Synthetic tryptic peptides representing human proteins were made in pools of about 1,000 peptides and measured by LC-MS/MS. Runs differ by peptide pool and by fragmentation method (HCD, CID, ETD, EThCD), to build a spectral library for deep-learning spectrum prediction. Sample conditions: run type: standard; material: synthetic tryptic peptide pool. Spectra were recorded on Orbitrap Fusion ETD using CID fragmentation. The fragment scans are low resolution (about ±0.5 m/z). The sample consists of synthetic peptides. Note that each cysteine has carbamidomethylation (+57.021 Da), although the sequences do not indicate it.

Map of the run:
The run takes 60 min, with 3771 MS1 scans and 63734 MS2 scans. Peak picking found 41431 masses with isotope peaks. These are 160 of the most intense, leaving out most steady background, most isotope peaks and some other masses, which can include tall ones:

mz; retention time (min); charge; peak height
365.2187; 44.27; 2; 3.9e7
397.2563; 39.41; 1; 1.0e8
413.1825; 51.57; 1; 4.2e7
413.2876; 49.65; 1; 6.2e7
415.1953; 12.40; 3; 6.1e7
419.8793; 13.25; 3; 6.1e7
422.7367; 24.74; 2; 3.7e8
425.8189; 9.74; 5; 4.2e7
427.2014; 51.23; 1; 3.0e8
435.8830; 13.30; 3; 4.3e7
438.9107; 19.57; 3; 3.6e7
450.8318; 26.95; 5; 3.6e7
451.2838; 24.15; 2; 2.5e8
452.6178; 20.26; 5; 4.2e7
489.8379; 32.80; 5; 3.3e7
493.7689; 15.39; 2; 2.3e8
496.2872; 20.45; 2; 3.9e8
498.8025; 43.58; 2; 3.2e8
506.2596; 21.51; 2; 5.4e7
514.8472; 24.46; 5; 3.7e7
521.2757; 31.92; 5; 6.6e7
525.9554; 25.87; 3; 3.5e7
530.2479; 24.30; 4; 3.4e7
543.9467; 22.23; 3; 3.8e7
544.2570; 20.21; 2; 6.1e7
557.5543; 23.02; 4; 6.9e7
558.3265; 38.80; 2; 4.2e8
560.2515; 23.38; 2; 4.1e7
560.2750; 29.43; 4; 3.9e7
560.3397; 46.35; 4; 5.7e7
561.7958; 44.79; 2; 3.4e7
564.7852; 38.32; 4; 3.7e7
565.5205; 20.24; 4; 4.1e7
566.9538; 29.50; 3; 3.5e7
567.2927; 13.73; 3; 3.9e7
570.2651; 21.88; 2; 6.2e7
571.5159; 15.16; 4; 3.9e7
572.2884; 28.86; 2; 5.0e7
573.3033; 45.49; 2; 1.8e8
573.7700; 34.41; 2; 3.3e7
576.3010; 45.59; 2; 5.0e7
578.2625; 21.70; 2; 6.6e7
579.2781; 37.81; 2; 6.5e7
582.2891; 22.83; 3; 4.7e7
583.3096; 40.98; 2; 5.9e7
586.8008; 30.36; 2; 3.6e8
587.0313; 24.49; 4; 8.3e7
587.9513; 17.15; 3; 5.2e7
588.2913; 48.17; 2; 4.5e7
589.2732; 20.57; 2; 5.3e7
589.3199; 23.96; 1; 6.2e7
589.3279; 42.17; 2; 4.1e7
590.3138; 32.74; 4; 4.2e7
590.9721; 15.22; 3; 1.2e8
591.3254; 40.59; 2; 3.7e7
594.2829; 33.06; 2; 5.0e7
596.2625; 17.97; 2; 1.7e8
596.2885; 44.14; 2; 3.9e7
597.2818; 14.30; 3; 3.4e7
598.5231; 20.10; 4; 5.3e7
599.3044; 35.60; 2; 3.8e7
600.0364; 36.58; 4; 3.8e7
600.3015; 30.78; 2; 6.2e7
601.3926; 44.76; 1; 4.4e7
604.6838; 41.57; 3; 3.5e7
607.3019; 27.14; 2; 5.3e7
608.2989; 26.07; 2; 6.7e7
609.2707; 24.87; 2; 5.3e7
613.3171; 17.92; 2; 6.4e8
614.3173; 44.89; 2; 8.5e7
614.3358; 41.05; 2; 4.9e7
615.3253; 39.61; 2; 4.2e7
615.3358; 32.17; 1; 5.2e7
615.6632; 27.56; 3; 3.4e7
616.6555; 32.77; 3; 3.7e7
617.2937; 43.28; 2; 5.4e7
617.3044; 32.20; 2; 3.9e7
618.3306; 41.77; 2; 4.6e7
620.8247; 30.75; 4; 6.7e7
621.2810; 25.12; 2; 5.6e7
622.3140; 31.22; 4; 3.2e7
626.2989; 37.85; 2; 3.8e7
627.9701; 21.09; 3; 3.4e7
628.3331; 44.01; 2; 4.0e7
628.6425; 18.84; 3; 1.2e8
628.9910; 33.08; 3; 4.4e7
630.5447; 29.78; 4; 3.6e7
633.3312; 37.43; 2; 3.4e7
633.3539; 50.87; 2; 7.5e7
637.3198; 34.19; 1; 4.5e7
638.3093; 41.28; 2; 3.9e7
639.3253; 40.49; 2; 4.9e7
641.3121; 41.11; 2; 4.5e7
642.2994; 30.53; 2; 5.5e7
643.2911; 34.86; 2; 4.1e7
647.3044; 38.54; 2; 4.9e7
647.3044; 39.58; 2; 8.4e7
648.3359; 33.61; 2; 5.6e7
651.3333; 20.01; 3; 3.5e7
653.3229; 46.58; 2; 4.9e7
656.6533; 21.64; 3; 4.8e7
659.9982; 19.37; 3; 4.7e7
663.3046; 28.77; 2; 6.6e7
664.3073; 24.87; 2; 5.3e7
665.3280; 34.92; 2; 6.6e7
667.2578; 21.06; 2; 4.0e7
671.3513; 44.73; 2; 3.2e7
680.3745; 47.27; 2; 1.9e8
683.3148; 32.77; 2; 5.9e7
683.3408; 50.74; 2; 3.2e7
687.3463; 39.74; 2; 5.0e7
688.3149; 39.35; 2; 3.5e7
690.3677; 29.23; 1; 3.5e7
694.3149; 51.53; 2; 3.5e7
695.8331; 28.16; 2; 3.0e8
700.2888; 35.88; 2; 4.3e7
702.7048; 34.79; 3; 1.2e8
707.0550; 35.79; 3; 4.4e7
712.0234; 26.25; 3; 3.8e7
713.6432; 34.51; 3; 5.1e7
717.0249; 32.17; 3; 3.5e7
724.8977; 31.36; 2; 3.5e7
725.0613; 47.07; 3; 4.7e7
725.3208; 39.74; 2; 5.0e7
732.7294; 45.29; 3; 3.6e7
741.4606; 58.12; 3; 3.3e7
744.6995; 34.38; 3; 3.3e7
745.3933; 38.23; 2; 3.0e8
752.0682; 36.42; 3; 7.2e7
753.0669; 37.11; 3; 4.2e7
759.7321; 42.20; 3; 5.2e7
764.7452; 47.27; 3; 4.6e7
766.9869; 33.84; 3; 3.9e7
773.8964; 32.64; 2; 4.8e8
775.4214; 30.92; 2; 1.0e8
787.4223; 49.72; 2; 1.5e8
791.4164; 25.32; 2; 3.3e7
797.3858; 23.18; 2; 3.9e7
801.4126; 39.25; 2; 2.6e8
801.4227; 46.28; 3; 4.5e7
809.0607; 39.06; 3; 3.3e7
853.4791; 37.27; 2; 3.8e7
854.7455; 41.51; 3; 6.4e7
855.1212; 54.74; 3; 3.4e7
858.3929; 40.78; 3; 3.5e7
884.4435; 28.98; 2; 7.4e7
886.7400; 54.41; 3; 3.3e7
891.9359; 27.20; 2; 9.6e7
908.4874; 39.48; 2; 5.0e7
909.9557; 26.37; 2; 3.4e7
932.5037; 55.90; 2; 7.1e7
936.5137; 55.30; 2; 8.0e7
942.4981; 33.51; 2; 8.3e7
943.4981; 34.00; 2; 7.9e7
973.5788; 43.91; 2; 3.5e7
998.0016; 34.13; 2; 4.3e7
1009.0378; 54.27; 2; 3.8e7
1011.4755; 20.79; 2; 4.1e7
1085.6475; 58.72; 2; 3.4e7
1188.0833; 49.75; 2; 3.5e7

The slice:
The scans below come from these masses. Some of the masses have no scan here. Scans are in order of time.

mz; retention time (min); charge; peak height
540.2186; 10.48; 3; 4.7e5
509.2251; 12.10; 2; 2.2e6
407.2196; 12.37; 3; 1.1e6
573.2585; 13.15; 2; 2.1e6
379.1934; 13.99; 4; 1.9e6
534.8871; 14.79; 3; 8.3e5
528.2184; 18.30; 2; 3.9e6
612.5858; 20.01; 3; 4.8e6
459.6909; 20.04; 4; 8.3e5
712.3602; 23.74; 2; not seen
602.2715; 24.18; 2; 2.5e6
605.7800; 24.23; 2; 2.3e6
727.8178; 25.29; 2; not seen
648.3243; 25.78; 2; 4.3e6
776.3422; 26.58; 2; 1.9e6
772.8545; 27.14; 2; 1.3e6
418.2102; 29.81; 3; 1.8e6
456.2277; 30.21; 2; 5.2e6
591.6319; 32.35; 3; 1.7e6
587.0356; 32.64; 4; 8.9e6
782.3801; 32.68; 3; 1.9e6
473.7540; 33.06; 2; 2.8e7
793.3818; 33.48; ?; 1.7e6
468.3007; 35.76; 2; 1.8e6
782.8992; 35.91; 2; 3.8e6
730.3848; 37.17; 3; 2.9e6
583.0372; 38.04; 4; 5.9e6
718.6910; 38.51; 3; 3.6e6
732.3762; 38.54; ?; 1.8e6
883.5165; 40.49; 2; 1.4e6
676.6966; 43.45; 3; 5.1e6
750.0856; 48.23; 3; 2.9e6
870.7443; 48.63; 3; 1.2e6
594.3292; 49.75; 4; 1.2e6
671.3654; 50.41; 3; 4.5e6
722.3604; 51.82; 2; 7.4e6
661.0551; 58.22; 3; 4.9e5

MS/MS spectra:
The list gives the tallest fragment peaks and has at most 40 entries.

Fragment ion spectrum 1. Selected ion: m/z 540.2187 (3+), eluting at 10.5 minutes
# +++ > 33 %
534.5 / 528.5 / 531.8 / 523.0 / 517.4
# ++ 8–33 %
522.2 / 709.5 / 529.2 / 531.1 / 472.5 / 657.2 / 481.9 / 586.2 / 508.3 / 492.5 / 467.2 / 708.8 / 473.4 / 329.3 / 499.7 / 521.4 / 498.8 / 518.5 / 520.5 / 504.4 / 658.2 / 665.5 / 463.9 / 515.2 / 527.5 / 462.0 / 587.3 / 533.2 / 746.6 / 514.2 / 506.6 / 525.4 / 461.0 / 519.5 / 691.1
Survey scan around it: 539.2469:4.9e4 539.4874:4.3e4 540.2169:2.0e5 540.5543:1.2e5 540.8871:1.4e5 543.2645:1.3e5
Shortlist:
* DSSTM(ox)SHTVAGGGSGDH	fairly high
Ions assigned: 529.2 (y6), 586.2 (y7), 657.2 (y8), 329.3 (y8++), 665.5 (y14++), 708.8 (y15++), 481.9 (b9++), 517.4 (b10++), 534.5 (p-H2O+++), 587.3 (y7 iso1), 658.2 (y8 iso1)

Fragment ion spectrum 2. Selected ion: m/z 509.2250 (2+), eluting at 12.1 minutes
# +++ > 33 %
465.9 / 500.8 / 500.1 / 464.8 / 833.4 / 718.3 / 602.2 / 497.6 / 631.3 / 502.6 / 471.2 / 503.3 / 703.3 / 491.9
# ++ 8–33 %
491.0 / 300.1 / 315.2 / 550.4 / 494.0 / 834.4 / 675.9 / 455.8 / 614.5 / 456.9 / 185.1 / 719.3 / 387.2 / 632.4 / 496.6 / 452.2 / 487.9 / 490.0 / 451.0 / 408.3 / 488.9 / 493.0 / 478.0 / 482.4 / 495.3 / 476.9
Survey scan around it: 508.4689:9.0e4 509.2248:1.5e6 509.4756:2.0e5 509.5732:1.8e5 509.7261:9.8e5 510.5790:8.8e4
Shortlist:
* SPDSCRPQA	high
Ions assigned: 315.2 (y3), 471.2 (y4), 631.3 (y5), 718.3 (y6), 833.4 (y7), 465.9 (y8++), 185.1 (b2), 300.1 (b3), 387.2 (b4), 703.3 (b6), 464.8 (b8++), 500.1 (p-H2O++), 632.4 (y5 iso1), 719.3 (y6 iso1), 834.4 (y7 iso1)

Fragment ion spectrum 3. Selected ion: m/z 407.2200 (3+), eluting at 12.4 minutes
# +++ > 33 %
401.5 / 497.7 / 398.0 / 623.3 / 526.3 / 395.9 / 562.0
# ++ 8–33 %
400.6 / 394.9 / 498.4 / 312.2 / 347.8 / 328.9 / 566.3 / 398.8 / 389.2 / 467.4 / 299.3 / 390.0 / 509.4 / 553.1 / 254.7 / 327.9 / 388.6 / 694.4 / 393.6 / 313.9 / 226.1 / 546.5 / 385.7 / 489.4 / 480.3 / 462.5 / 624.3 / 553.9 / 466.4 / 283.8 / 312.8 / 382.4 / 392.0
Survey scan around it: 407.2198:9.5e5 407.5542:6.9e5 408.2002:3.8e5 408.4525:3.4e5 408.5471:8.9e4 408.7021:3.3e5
Shortlist:
* PQATQAGGFKSK	high
Ions assigned: 509.4 (y4), 566.3 (y5), 283.8 (y5++), 623.3 (y6), 312.2 (y6++), 694.4 (y7), 347.8 (y7++), 462.5 (y9++), 497.7 (y10++), 562.0 (y11++), 226.1 (b2), 526.3 (b5), 299.3 (b6++), 327.9 (b7++), 401.5 (p-H2O+++), 624.3 (y6 iso1)

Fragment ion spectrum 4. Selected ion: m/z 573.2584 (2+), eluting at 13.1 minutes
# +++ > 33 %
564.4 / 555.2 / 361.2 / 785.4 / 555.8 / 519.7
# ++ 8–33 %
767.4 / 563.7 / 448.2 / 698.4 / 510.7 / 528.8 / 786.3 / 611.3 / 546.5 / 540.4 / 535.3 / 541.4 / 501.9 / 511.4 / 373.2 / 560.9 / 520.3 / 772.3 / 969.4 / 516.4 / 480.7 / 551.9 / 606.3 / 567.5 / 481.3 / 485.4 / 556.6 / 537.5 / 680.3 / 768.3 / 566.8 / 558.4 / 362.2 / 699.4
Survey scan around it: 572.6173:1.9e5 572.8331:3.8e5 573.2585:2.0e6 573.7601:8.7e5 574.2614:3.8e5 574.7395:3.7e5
Shortlist:
* TDHSVASSPSSA	high
Ions assigned: 361.2 (y4), 448.2 (y5), 535.3 (y6), 606.3 (y7), 540.4 (b5), 611.3 (b6), 698.4 (b7), 785.4 (b8), 969.4 (b10), 485.4 (b10++), 680.3 (b7-H2O), 767.4 (b8-H2O), 564.4 (p-H2O++), 362.2 (y4 iso1), 699.4 (b7 iso1), 768.3 (b8-H2O iso1), 786.3 (b8 iso1)

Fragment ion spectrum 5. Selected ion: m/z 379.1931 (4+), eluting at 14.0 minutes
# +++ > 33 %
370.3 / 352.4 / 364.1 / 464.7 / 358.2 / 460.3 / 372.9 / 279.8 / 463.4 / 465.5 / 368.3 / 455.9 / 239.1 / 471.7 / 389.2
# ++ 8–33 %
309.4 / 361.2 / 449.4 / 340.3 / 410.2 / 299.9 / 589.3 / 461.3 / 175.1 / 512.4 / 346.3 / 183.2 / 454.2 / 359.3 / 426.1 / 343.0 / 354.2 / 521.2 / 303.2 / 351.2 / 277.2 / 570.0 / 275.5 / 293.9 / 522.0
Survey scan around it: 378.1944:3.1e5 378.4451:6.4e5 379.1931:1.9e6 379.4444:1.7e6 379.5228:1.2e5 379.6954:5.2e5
Shortlist:
* THHPISDHEATLR	low
* THHPLSDHEATLR	low
Ions assigned, assuming the first: 175.1 (y1), 389.2 (y3), 460.3 (y4), 589.3 (y5), 364.1 (y6++), 464.7 (y8++), 521.2 (y9++), 570.0 (y10++), 471.7 (y12+++), 239.1 (b2), 293.9 (b5++), 463.4 (b8++), 352.4 (b9+++), 454.2 (b8-H2O++), 461.3 (y4 iso1)

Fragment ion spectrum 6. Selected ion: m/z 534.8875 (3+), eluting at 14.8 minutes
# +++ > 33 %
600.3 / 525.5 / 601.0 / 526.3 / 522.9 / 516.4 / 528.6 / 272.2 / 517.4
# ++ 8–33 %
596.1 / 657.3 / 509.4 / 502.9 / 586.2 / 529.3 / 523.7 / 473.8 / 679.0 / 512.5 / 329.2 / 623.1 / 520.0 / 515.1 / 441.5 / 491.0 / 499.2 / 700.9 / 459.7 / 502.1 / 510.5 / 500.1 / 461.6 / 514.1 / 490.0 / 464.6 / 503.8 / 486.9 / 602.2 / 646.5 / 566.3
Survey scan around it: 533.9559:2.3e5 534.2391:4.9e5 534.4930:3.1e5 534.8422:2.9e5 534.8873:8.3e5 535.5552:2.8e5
Against scan 1, this peptide measures about 15.99 Da lighter. Recurring here: that scan's y7 and y8++. Shifted by that mass, divided by the ion's charge: that scan's b9++ to 473.8, b10++ to 509.4, y15++ to 700.9.
Shortlist:
* DSSTMSHTVAGGGSGDH	fairly high
Ions assigned: 586.2 (y7), 329.2 (y8++), 700.9 (y15++), 473.8 (b9++), 509.4 (b10++), 566.3 (b12++), 272.2 (b3-H2O), 657.3 (y8 or y14++)

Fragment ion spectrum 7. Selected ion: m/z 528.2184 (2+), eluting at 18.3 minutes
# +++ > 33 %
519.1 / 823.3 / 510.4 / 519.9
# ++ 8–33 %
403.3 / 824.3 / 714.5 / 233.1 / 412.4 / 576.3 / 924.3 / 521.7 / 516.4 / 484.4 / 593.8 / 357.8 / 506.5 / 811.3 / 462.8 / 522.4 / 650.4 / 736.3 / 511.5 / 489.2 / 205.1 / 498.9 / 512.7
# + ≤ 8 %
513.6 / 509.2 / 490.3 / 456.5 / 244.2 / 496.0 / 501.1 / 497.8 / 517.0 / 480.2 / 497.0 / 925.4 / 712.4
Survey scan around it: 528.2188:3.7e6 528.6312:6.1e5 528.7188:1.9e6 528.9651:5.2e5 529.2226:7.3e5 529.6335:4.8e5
Shortlist:
* MTSCSYVAH	high
Ions assigned: 489.2 (y4), 576.3 (y5), 736.3 (y6), 823.3 (y7), 412.4 (y7++), 924.3 (y8), 462.8 (y8++), 233.1 (b2), 480.2 (b4), 403.3 (y7-H2O++), 811.3 (b7-H2O), 205.1 (a2), 519.1 (p-H2O++), 824.3 (y7 iso1), 925.4 (y8 iso1)

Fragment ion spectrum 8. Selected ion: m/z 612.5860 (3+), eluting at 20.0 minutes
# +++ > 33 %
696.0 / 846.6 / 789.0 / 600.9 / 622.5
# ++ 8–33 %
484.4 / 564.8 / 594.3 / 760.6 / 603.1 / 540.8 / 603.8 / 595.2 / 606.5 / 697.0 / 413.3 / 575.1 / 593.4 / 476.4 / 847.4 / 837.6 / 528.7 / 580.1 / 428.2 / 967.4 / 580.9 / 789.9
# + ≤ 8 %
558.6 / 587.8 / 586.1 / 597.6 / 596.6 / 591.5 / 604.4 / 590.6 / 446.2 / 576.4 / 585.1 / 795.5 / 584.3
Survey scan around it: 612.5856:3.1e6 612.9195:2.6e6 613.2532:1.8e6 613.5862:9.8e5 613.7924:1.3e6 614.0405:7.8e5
Shortlist:
* GSDGEFYENHCEVHR	high
Ions assigned: 476.4 (y7++), 540.8 (y8++), 622.5 (y9++), 696.0 (y10++), 760.6 (y11++), 789.0 (y12++), 846.6 (y13++), 564.8 (y13+++), 446.2 (b5), 593.4 (b6), 428.2 (b5-H2O), 837.6 (y6 or y13-H2O++)

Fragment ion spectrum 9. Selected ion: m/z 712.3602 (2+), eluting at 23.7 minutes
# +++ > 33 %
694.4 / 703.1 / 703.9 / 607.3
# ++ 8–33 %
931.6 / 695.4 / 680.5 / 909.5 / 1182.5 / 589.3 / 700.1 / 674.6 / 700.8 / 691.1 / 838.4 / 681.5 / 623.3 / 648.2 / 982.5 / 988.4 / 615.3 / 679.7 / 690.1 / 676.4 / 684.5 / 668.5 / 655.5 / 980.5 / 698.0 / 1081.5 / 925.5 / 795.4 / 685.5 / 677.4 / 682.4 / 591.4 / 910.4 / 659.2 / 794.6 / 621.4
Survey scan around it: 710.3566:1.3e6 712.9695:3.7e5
Shortlist:
* LQTTAASELM(ox)SQK	high
Ions assigned: 838.4 (y7), 909.5 (y8), 980.5 (y9), 1081.5 (y10), 1182.5 (y11), 703.1 (p-H2O++), 910.4 (y8 iso1)

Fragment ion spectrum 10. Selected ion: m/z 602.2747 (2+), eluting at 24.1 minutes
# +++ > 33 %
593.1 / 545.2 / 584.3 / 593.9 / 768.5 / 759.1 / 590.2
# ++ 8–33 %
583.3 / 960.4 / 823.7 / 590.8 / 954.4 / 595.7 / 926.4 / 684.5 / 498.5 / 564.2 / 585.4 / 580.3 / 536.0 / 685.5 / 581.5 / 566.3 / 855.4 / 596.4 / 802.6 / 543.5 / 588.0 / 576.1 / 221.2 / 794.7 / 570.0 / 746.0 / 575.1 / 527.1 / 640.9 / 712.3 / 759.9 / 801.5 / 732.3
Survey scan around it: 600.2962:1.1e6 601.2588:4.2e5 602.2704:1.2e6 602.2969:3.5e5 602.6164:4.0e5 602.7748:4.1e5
Shortlist:
* DKPEIEDVGSD	high
Ions assigned: 221.2 (y2), 960.4 (y9), 545.2 (y10++), 583.3 (b5), 712.3 (b6), 926.4 (b8), 566.3 (b5-NH3), 593.1 (p-H2O++)

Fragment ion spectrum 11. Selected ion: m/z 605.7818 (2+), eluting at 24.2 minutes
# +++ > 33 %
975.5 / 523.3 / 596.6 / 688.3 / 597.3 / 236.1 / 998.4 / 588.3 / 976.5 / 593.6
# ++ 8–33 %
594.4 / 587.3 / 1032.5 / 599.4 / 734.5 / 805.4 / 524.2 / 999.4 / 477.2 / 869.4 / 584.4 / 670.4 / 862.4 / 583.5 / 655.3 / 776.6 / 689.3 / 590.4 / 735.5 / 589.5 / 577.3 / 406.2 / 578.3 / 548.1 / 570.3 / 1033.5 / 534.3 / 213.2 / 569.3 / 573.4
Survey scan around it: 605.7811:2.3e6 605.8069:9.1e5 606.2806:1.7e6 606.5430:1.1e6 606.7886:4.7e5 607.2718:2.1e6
Shortlist:
* AHPEVAEAGIGC	high
Ions assigned: 236.1 (y2), 406.2 (y4), 477.2 (y5), 570.3 (y11++), 534.3 (b5), 734.5 (b7), 805.4 (b8), 862.4 (b9), 975.5 (b10), 1032.5 (b11), 587.3 (b6-H2O), 577.3 (a6), 596.6 (p-H2O++), 735.5 (b7 iso1), 976.5 (b10 iso1), 1033.5 (b11 iso1)

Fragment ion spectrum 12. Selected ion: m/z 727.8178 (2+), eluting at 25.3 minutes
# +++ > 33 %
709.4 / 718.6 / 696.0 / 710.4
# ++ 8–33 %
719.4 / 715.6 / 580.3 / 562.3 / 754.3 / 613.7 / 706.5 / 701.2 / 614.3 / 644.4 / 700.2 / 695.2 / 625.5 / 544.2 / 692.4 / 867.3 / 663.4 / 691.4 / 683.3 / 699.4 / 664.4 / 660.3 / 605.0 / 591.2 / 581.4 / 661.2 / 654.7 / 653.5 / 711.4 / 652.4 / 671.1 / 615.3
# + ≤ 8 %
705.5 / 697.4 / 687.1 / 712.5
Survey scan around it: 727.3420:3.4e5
Shortlist:
* LDETELYM(ox)CHK	high
Ions assigned: 591.2 (y4), 754.3 (y5), 867.3 (y6), 701.2 (b6), 683.3 (b6-H2O), 718.6 (p-H2O++)

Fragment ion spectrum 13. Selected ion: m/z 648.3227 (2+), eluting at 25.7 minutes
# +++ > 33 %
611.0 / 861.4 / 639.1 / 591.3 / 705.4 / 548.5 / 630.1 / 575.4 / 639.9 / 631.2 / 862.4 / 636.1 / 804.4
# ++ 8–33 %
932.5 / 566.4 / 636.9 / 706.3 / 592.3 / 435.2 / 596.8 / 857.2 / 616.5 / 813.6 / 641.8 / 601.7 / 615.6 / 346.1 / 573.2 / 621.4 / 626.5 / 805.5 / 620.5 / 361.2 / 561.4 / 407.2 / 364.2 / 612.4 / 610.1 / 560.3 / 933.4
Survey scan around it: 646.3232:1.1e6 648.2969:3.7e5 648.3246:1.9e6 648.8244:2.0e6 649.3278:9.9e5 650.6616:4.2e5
Shortlist:
* LSYAGGRPPSYAG	high
Ions assigned: 591.3 (y6), 804.4 (y8), 861.4 (y9), 932.5 (y10), 548.5 (y11++), 364.2 (b3), 435.2 (b4), 705.4 (b7), 575.4 (b11++), 611.0 (b12++), 346.1 (b3-H2O), 407.2 (a4), 639.1 (p-H2O++), 592.3 (y6 iso1), 706.3 (b7 iso1), 805.5 (y8 iso1), 862.4 (y9 iso1), 933.4 (y10 iso1)

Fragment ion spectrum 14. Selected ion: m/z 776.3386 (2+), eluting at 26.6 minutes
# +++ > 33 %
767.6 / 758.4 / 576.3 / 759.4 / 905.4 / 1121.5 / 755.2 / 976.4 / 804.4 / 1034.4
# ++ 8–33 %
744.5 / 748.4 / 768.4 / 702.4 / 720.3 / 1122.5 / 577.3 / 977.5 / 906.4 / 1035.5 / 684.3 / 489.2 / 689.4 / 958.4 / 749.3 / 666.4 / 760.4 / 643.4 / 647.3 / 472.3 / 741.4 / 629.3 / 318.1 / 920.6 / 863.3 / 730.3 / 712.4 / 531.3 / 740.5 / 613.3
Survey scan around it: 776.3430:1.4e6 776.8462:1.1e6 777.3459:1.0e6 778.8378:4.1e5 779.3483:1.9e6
Shortlist:
* SDDLSETDISNEAR	fairly high
Ions assigned: 489.2 (y4), 576.3 (y5), 689.4 (y6), 804.4 (y7), 905.4 (y8), 1034.4 (y9), 1121.5 (y10), 318.1 (b3), 647.3 (b6), 748.4 (b7), 863.3 (b8), 976.4 (b9), 472.3 (y4-NH3), 629.3 (b6-H2O), 730.3 (b7-H2O), 958.4 (b9-H2O), 767.6 (p-H2O++), 577.3 (y5 iso1), 749.3 (b7 iso1), 906.4 (y8 iso1), 977.5 (b9 iso1), 1035.5 (y9 iso1), 1122.5 (y10 iso1)

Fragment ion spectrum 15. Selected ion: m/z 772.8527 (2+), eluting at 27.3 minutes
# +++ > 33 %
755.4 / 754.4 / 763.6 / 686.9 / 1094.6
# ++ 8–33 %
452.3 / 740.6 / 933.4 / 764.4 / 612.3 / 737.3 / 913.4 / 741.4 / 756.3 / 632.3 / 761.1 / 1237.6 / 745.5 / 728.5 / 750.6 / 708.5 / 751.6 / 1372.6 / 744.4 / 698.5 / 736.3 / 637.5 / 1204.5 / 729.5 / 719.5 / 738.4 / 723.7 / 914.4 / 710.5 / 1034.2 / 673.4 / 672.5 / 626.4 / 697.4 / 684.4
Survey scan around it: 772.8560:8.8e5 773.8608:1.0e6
Shortlist:
* CM(ox)PARPGFPSSPAPG	fairly high
Ions assigned: 612.3 (y7), 913.4 (y10), 1237.6 (y13), 632.3 (b5), 933.4 (b8), 1204.5 (b11), 1372.6 (b13), 686.9 (b13++), 763.6 (p-H2O++), 914.4 (y10 iso1)

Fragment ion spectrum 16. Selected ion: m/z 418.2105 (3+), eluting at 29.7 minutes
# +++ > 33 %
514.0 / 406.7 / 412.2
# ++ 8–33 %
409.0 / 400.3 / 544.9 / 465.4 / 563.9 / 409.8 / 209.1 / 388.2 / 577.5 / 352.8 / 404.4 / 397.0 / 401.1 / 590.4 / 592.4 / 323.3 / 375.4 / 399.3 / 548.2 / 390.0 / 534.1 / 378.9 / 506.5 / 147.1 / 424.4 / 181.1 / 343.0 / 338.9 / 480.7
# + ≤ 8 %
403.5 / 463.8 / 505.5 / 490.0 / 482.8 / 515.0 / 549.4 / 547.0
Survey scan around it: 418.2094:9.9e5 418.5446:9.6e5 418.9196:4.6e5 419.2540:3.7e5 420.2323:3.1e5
Shortlist:
* EPPHFPCLQK	high
Ions assigned: 147.1 (y1), 388.2 (y3), 548.2 (y4), 323.3 (y5++), 397.0 (y6++), 465.4 (y7++), 514.0 (y8++), 490.0 (b8++), 209.1 (b2-H2O), 424.4 (b7-H2O++), 544.9 (b9-H2O++), 412.2 (p-H2O+++)

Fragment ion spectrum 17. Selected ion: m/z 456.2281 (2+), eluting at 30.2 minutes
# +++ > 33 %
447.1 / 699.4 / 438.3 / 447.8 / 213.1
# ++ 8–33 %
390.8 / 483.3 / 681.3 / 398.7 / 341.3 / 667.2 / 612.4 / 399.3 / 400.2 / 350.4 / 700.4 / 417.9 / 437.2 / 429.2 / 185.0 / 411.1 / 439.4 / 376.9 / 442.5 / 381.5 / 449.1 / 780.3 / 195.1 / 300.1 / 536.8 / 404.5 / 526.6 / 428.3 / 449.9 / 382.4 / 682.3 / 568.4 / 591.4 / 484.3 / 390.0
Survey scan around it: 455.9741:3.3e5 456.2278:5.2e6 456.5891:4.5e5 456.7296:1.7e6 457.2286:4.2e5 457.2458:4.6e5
Shortlist:
* DPSETHIL	high
Ions assigned: 483.3 (y4), 612.4 (y5), 699.4 (y6), 350.4 (y6++), 398.7 (y7++), 213.1 (b2), 300.1 (b3), 429.2 (b4), 667.2 (b6), 780.3 (b7), 390.8 (b7++), 681.3 (y6-H2O), 195.1 (b2-H2O), 411.1 (b4-H2O), 185.0 (a2), 447.1 (p-H2O++), 484.3 (y4 iso1), 682.3 (y6-H2O iso1), 700.4 (y6 iso1)

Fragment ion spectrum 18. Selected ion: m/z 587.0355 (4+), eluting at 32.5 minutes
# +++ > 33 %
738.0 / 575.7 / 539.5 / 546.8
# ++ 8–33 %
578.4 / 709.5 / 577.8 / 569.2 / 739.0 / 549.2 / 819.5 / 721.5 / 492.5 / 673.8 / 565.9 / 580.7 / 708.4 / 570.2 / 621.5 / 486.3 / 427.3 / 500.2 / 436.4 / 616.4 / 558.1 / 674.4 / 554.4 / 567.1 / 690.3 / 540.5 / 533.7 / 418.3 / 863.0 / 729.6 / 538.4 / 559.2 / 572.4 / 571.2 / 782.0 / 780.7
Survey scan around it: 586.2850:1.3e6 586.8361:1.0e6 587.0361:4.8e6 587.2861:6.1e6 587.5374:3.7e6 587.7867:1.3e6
Shortlist:
* LHLGTVSYGADTM(ox)DEIQSHVR	fairly high
Ions assigned: 616.4 (y10++), 673.8 (y11++), 709.5 (y12++), 738.0 (y13++), 819.5 (y14++), 546.8 (y14+++), 863.0 (y15++), 575.7 (y15+++), 621.5 (b6), 708.4 (b7), 436.4 (b8++), 500.2 (b10++), 558.1 (b11++), 492.5 (y8++ or y13+++)

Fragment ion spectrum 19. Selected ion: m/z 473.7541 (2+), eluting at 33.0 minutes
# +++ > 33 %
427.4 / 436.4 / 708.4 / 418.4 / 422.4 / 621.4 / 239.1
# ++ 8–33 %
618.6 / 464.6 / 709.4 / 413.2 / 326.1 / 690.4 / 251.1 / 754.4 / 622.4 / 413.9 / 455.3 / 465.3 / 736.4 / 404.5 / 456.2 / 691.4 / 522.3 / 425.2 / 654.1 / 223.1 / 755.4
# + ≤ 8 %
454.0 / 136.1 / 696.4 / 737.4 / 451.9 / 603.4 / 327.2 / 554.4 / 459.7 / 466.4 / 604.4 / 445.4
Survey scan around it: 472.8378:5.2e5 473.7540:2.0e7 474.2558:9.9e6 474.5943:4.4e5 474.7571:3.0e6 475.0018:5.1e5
Against scan 18, the neutral mass is about 1398.62 Da lighter. Recurring here: scan 18's b6, b7 and b8++.
Shortlist:
* LHLGTVSYG	high
Ions assigned: 239.1 (y2), 326.1 (y3), 425.2 (y4), 696.4 (y7), 251.1 (b2), 522.3 (b5), 621.4 (b6), 708.4 (b7), 436.4 (b8++), 603.4 (b6-H2O), 690.4 (b7-H2O), 223.1 (a2), 464.6 (p-H2O++), 136.1 (imm. Y), 622.4 (b6 iso1), 691.4 (b7-H2O iso1), 709.4 (b7 iso1)

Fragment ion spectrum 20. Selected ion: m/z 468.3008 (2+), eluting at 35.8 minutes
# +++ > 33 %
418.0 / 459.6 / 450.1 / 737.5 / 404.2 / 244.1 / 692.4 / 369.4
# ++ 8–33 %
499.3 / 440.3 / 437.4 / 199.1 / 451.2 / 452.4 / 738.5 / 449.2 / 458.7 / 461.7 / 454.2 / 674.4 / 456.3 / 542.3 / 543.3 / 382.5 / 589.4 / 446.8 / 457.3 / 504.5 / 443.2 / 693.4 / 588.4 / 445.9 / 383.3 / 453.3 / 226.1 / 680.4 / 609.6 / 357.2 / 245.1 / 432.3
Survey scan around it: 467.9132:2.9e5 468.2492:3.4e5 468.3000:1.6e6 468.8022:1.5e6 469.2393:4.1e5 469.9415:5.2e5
Shortlist:
* TPGPILIPK	high
Ions assigned: 244.1 (y2), 357.2 (y3), 680.4 (y6), 737.5 (y7), 369.4 (y7++), 418.0 (y8++), 199.1 (b2), 692.4 (b7), 226.1 (y2-H2O), 674.4 (b7-H2O), 459.6 (p-H2O++), 693.4 (b7 iso1), 738.5 (y7 iso1)

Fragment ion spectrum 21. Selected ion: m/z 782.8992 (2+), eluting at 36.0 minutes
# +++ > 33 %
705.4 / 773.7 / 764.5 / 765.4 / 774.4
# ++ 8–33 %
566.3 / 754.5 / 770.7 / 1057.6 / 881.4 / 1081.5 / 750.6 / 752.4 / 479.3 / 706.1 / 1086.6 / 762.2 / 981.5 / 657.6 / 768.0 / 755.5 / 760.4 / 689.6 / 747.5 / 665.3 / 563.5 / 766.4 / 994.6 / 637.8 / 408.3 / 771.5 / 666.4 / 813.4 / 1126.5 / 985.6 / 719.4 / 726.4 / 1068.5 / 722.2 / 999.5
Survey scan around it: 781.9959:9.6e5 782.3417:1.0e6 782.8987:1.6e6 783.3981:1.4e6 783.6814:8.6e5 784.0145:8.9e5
Shortlist:
* AVEAISLESVSATCK	high
Ions assigned: 408.3 (y3), 479.3 (y4), 566.3 (y5), 665.3 (y6), 752.4 (y7), 881.4 (y8), 994.6 (y9), 1081.5 (y10), 747.5 (y14++), 813.4 (b8), 999.5 (b10), 1086.6 (b11), 981.5 (b10-H2O), 1068.5 (b11-H2O), 773.7 (p-H2O++)

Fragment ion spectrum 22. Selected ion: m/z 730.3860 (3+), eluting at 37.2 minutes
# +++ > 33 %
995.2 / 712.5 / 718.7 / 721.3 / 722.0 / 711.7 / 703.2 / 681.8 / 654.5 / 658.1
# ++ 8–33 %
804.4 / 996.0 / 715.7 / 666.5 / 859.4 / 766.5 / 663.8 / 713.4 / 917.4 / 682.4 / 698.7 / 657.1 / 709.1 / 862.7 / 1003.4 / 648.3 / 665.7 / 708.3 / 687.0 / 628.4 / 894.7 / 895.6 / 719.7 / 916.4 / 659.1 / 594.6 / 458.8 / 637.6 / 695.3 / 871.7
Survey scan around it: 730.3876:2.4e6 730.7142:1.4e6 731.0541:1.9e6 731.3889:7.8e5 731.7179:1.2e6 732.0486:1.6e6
Shortlist:
* ISLTRPGSSSLSSGPNSILCR	fairly high
Ions assigned: 648.3 (y5), 859.4 (y7), 916.4 (y8), 458.8 (y8++), 1003.4 (y9), 995.2 (y19++), 663.8 (y19+++), 871.7 (b18++), 628.4 (b13-H2O++), 862.7 (b18-H2O++)

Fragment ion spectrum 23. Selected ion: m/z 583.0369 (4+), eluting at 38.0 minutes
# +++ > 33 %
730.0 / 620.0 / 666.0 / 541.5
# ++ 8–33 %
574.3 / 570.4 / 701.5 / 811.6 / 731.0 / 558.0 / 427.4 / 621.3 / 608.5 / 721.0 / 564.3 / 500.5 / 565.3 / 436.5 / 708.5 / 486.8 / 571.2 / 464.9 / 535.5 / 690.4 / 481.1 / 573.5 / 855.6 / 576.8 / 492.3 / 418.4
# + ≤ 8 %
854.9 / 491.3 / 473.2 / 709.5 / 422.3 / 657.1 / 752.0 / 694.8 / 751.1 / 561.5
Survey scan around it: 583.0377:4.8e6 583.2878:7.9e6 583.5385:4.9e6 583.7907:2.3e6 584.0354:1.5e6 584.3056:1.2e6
Relative to scan 18, this peptide measures about 15.99 Da lighter. Shared peaks include scan 18's b6, b7, b8++ and b10++. Shifted by that mass, divided by the ion's charge: scan 18's y11++ to 666.0, y12++ to 701.5, y13++ to 730.0, y14++ to 811.6, y14+++ to 541.5.
Shortlist:
* LHLGTVSYGADTMDEIQSHVR	fairly high
Ions assigned: 666.0 (y11++), 701.5 (y12++), 730.0 (y13++), 811.6 (y14++), 541.5 (y14+++), 854.9 (y15++), 570.4 (y15+++), 621.3 (b6), 708.5 (b7), 436.5 (b8++), 464.9 (b9++), 500.5 (b10++), 690.4 (b7-H2O), 491.3 (b10-H2O++), 558.0 (b11++ or y9++), 608.5 (y10++ or b12++), 709.5 (b7 iso1)

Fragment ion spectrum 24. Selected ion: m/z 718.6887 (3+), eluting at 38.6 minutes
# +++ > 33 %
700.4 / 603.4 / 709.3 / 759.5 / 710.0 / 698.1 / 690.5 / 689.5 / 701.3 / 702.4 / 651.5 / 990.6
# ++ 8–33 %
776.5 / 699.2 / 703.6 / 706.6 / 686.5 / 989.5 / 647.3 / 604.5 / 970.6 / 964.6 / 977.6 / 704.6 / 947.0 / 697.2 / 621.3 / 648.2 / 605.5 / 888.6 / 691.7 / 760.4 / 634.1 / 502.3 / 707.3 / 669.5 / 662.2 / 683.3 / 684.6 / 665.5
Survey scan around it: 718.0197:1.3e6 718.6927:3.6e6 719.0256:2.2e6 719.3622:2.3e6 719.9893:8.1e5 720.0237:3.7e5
Shortlist:
* KEYSIAGDDSVTEGVTDLVR	fairly high
Ions assigned: 502.3 (y4), 603.4 (y5), 759.5 (y7), 888.6 (y8), 989.5 (y9), 621.3 (b5), 634.1 (b12++), 776.5 (b15++), 990.6 (b19++), 604.5 (y5 iso1), 760.4 (y7 iso1)

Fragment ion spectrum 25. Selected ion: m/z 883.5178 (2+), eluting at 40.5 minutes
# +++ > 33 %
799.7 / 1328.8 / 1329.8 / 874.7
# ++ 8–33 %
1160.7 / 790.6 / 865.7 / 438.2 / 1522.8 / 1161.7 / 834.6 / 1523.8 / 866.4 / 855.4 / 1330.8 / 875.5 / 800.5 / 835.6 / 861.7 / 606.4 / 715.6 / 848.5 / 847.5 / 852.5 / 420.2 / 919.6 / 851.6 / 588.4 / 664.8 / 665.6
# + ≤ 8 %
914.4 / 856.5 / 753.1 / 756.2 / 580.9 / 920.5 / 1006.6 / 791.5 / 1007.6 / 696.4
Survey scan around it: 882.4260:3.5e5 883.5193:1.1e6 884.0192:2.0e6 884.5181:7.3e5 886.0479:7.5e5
Shortlist:
* APPATPAPAGTPGPILIPK	fairly high
Ions assigned: 834.6 (y8), 1160.7 (y12), 580.9 (y12++), 1328.8 (y14), 664.8 (y14++), 715.6 (y15++), 799.7 (y17++), 848.5 (y18++), 438.2 (b5), 606.4 (b7), 1522.8 (b17), 790.6 (y17-H2O++), 420.2 (b5-H2O), 588.4 (b7-H2O), 914.4 (b11-H2O), 874.7 (p-H2O++), 1161.7 (y12 iso1), 1329.8 (y14 iso1), 1523.8 (b17 iso1)

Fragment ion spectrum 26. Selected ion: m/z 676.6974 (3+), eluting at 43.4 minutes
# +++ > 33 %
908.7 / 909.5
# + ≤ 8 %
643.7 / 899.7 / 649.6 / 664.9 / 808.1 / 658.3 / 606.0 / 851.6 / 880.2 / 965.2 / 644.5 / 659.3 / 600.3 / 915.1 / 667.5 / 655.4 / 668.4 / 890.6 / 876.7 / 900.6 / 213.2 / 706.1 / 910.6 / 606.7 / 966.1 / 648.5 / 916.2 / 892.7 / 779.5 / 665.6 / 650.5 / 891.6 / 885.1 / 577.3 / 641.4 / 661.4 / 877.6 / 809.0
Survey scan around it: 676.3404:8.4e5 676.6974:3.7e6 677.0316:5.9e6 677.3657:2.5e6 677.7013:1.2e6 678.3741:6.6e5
Shortlist:
* VIGGSGFLGQHM(ox)VEQLLAR	high
Ions assigned: 649.6 (y11++), 808.1 (y14++), 851.6 (y15++), 880.2 (y16++), 908.7 (y17++), 965.2 (y18++), 213.2 (b2)

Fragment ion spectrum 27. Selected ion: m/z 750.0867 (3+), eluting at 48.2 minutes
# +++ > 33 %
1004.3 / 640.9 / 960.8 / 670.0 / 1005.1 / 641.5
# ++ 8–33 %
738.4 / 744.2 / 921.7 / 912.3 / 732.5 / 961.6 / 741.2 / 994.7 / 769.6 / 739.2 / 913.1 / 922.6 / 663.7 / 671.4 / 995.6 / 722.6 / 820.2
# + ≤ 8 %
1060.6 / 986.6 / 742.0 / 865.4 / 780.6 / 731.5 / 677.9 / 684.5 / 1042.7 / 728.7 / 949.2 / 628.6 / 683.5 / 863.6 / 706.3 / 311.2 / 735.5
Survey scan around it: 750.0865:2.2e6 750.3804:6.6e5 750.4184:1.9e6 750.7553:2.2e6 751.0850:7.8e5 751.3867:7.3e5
Shortlist:
* ISPQPSTGLIYLIGHPEGQIK	fairly high
Ions assigned: 671.4 (y6), 865.4 (y8), 684.5 (y12++), 741.2 (y13++), 769.6 (y14++), 820.2 (y15++), 912.3 (y17++), 780.6 (b15-H2O++), 1042.7 (b20-H2O++), 994.7 (b10 or b19++), 744.2 (p-H2O+++)

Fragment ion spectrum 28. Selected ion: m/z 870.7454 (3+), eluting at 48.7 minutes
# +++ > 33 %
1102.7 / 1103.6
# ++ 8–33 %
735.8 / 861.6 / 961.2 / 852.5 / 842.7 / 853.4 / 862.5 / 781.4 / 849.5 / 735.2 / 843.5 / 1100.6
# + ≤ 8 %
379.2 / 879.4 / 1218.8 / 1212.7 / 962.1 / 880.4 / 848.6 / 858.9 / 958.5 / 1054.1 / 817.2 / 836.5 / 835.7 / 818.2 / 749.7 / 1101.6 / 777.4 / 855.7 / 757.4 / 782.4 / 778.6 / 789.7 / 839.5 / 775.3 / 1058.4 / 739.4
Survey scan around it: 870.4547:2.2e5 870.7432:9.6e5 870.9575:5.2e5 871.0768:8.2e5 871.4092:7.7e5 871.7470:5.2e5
Shortlist:
* VSGYPWWPCM(ox)VSADPLLHSYTK	fairly high
Ions assigned: 861.6 (y7), 958.5 (y8), 739.4 (y13++), 961.2 (y16++), 1054.1 (y17++), 1102.7 (y18++), 1212.7 (y20++), 1100.6 (b19++), 379.2 (a4), 862.5 (y7 iso1)

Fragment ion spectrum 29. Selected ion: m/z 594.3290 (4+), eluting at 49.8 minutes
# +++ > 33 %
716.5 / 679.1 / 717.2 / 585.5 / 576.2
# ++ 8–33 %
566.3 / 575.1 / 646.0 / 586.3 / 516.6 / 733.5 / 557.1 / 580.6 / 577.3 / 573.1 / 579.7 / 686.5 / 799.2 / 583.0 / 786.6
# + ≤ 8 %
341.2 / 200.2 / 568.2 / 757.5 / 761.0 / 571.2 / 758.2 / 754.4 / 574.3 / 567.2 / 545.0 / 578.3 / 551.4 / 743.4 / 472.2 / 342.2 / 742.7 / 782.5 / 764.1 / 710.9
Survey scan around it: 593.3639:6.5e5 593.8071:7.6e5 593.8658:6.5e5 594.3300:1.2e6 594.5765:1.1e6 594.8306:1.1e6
Shortlist: unidentified

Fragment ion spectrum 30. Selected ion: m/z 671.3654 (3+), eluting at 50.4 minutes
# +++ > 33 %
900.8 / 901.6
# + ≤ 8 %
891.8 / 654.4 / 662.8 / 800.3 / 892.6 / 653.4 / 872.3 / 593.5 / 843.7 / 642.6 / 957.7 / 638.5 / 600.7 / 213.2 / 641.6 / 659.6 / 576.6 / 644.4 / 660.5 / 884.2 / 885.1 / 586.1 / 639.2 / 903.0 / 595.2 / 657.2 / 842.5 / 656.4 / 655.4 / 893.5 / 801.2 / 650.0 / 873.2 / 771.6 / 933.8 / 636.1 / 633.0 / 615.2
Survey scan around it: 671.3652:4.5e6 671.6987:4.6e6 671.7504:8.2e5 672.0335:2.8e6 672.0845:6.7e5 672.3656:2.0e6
Compared with scan 26, the neutral mass is about 16.00 Da lighter. Recurring here: that scan's b2. Moved by the same mass, divided by the ion's charge: that scan's y11++ to 641.6, y15++ to 843.7, y17++ to 900.8.
Shortlist:
* VIGGSGFLGQHMVEQLLAR	high
Ions assigned: 641.6 (y11++), 843.7 (y15++), 900.8 (y17++), 213.2 (b2), 642.6 (b13++), 884.2 (b17++)

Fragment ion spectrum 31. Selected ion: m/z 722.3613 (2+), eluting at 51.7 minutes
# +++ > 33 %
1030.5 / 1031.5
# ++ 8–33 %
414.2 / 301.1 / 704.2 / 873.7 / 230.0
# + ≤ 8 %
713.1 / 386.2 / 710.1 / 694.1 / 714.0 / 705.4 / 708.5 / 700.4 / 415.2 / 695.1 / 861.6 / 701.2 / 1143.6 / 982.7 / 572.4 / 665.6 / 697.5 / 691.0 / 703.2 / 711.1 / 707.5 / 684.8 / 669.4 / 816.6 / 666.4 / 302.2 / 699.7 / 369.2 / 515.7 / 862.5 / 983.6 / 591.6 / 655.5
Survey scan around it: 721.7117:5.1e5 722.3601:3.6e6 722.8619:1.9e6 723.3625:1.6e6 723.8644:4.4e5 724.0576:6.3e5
Shortlist:
* DNAIPTIFDLTSH	fairly high
Ions assigned: 1030.5 (y9), 515.7 (y9++), 1143.6 (y10), 230.0 (b2), 301.1 (b3), 414.2 (b4), 707.5 (b7-H2O), 708.5 (b7-NH3), 386.2 (a4), 697.5 (a7), 415.2 (b4 iso1), 1031.5 (y9 iso1)

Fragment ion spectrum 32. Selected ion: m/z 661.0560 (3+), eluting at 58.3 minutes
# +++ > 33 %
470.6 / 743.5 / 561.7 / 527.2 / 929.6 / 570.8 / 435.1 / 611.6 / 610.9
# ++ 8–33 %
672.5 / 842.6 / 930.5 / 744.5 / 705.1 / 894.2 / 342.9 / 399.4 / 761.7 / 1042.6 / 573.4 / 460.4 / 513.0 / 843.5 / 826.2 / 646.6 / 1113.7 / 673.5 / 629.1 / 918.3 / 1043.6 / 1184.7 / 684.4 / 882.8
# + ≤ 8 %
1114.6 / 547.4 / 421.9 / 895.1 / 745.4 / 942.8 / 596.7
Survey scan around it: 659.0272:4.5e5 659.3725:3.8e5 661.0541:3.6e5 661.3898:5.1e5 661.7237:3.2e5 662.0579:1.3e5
Shortlist:
* PPPSPAHLAALSVAVIELAK	high
Ions assigned: 460.4 (y4), 573.4 (y5), 672.5 (y6), 743.5 (y7), 842.6 (y8), 421.9 (y8++), 929.6 (y9), 1042.6 (y10), 1113.7 (y11), 1184.7 (y12), 894.2 (y18++), 596.7 (y18+++), 942.8 (y19++), 629.1 (y19+++), 547.4 (b6), 684.4 (b7), 342.9 (b7++), 399.4 (b8++), 435.1 (b9++), 470.6 (b10++), 527.2 (b11++), 570.8 (b12++), 705.1 (b15++), 761.7 (b16++), 826.2 (b17++), 882.8 (b18++), 918.3 (b19++), 513.0 (y10-H2O++), 610.9 (b13-H2O++), 646.6 (b14-H2O++), 673.5 (y6 iso1), 744.5 (y7 iso1), 843.5 (y8 iso1), 930.5 (y9 iso1), 1043.6 (y10 iso1), 1114.6 (y11 iso1)

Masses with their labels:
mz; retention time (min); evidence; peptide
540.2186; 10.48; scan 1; DSSTM(ox)SHTVAGGGSGDH
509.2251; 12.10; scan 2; SPDSCRPQA
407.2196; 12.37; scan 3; PQATQAGGFKSK
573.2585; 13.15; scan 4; TDHSVASSPSSA
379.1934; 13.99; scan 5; THHPISDHEATLR (I or L uncertain)
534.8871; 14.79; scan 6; DSSTMSHTVAGGGSGDH
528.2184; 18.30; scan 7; MTSCSYVAH
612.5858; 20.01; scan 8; GSDGEFYENHCEVHR
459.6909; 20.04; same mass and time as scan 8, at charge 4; GSDGEFYENHCEVHR
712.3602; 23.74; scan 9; LQTTAASELM(ox)SQK
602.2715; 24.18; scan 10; DKPEIEDVGSD
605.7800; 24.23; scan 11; AHPEVAEAGIGC
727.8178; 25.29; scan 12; LDETELYM(ox)CHK
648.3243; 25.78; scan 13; LSYAGGRPPSYAG
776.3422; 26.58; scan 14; SDDLSETDISNEAR
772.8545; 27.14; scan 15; CM(ox)PARPGFPSSPAPG
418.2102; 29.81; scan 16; EPPHFPCLQK
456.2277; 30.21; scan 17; DPSETHIL
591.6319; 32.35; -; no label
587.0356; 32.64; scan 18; LHLGTVSYGADTM(ox)DEIQSHVR
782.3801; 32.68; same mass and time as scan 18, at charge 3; LHLGTVSYGADTM(ox)DEIQSHVR
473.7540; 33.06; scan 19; LHLGTVSYG
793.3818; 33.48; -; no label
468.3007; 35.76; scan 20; TPGPILIPK
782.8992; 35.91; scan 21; AVEAISLESVSATCK
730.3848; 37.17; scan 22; ISLTRPGSSSLSSGPNSILCR
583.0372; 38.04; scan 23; LHLGTVSYGADTMDEIQSHVR
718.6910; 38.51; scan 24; KEYSIAGDDSVTEGVTDLVR
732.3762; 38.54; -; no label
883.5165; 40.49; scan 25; APPATPAPAGTPGPILIPK
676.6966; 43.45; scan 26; VIGGSGFLGQHM(ox)VEQLLAR
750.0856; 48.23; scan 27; ISPQPSTGLIYLIGHPEGQIK
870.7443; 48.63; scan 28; VSGYPWWPCM(ox)VSADPLLHSYTK
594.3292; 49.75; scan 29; no label
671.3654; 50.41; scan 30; VIGGSGFLGQHMVEQLLAR
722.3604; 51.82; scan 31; DNAIPTIFDLTSH
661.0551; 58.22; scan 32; PPPSPAHLAALSVAVIELAK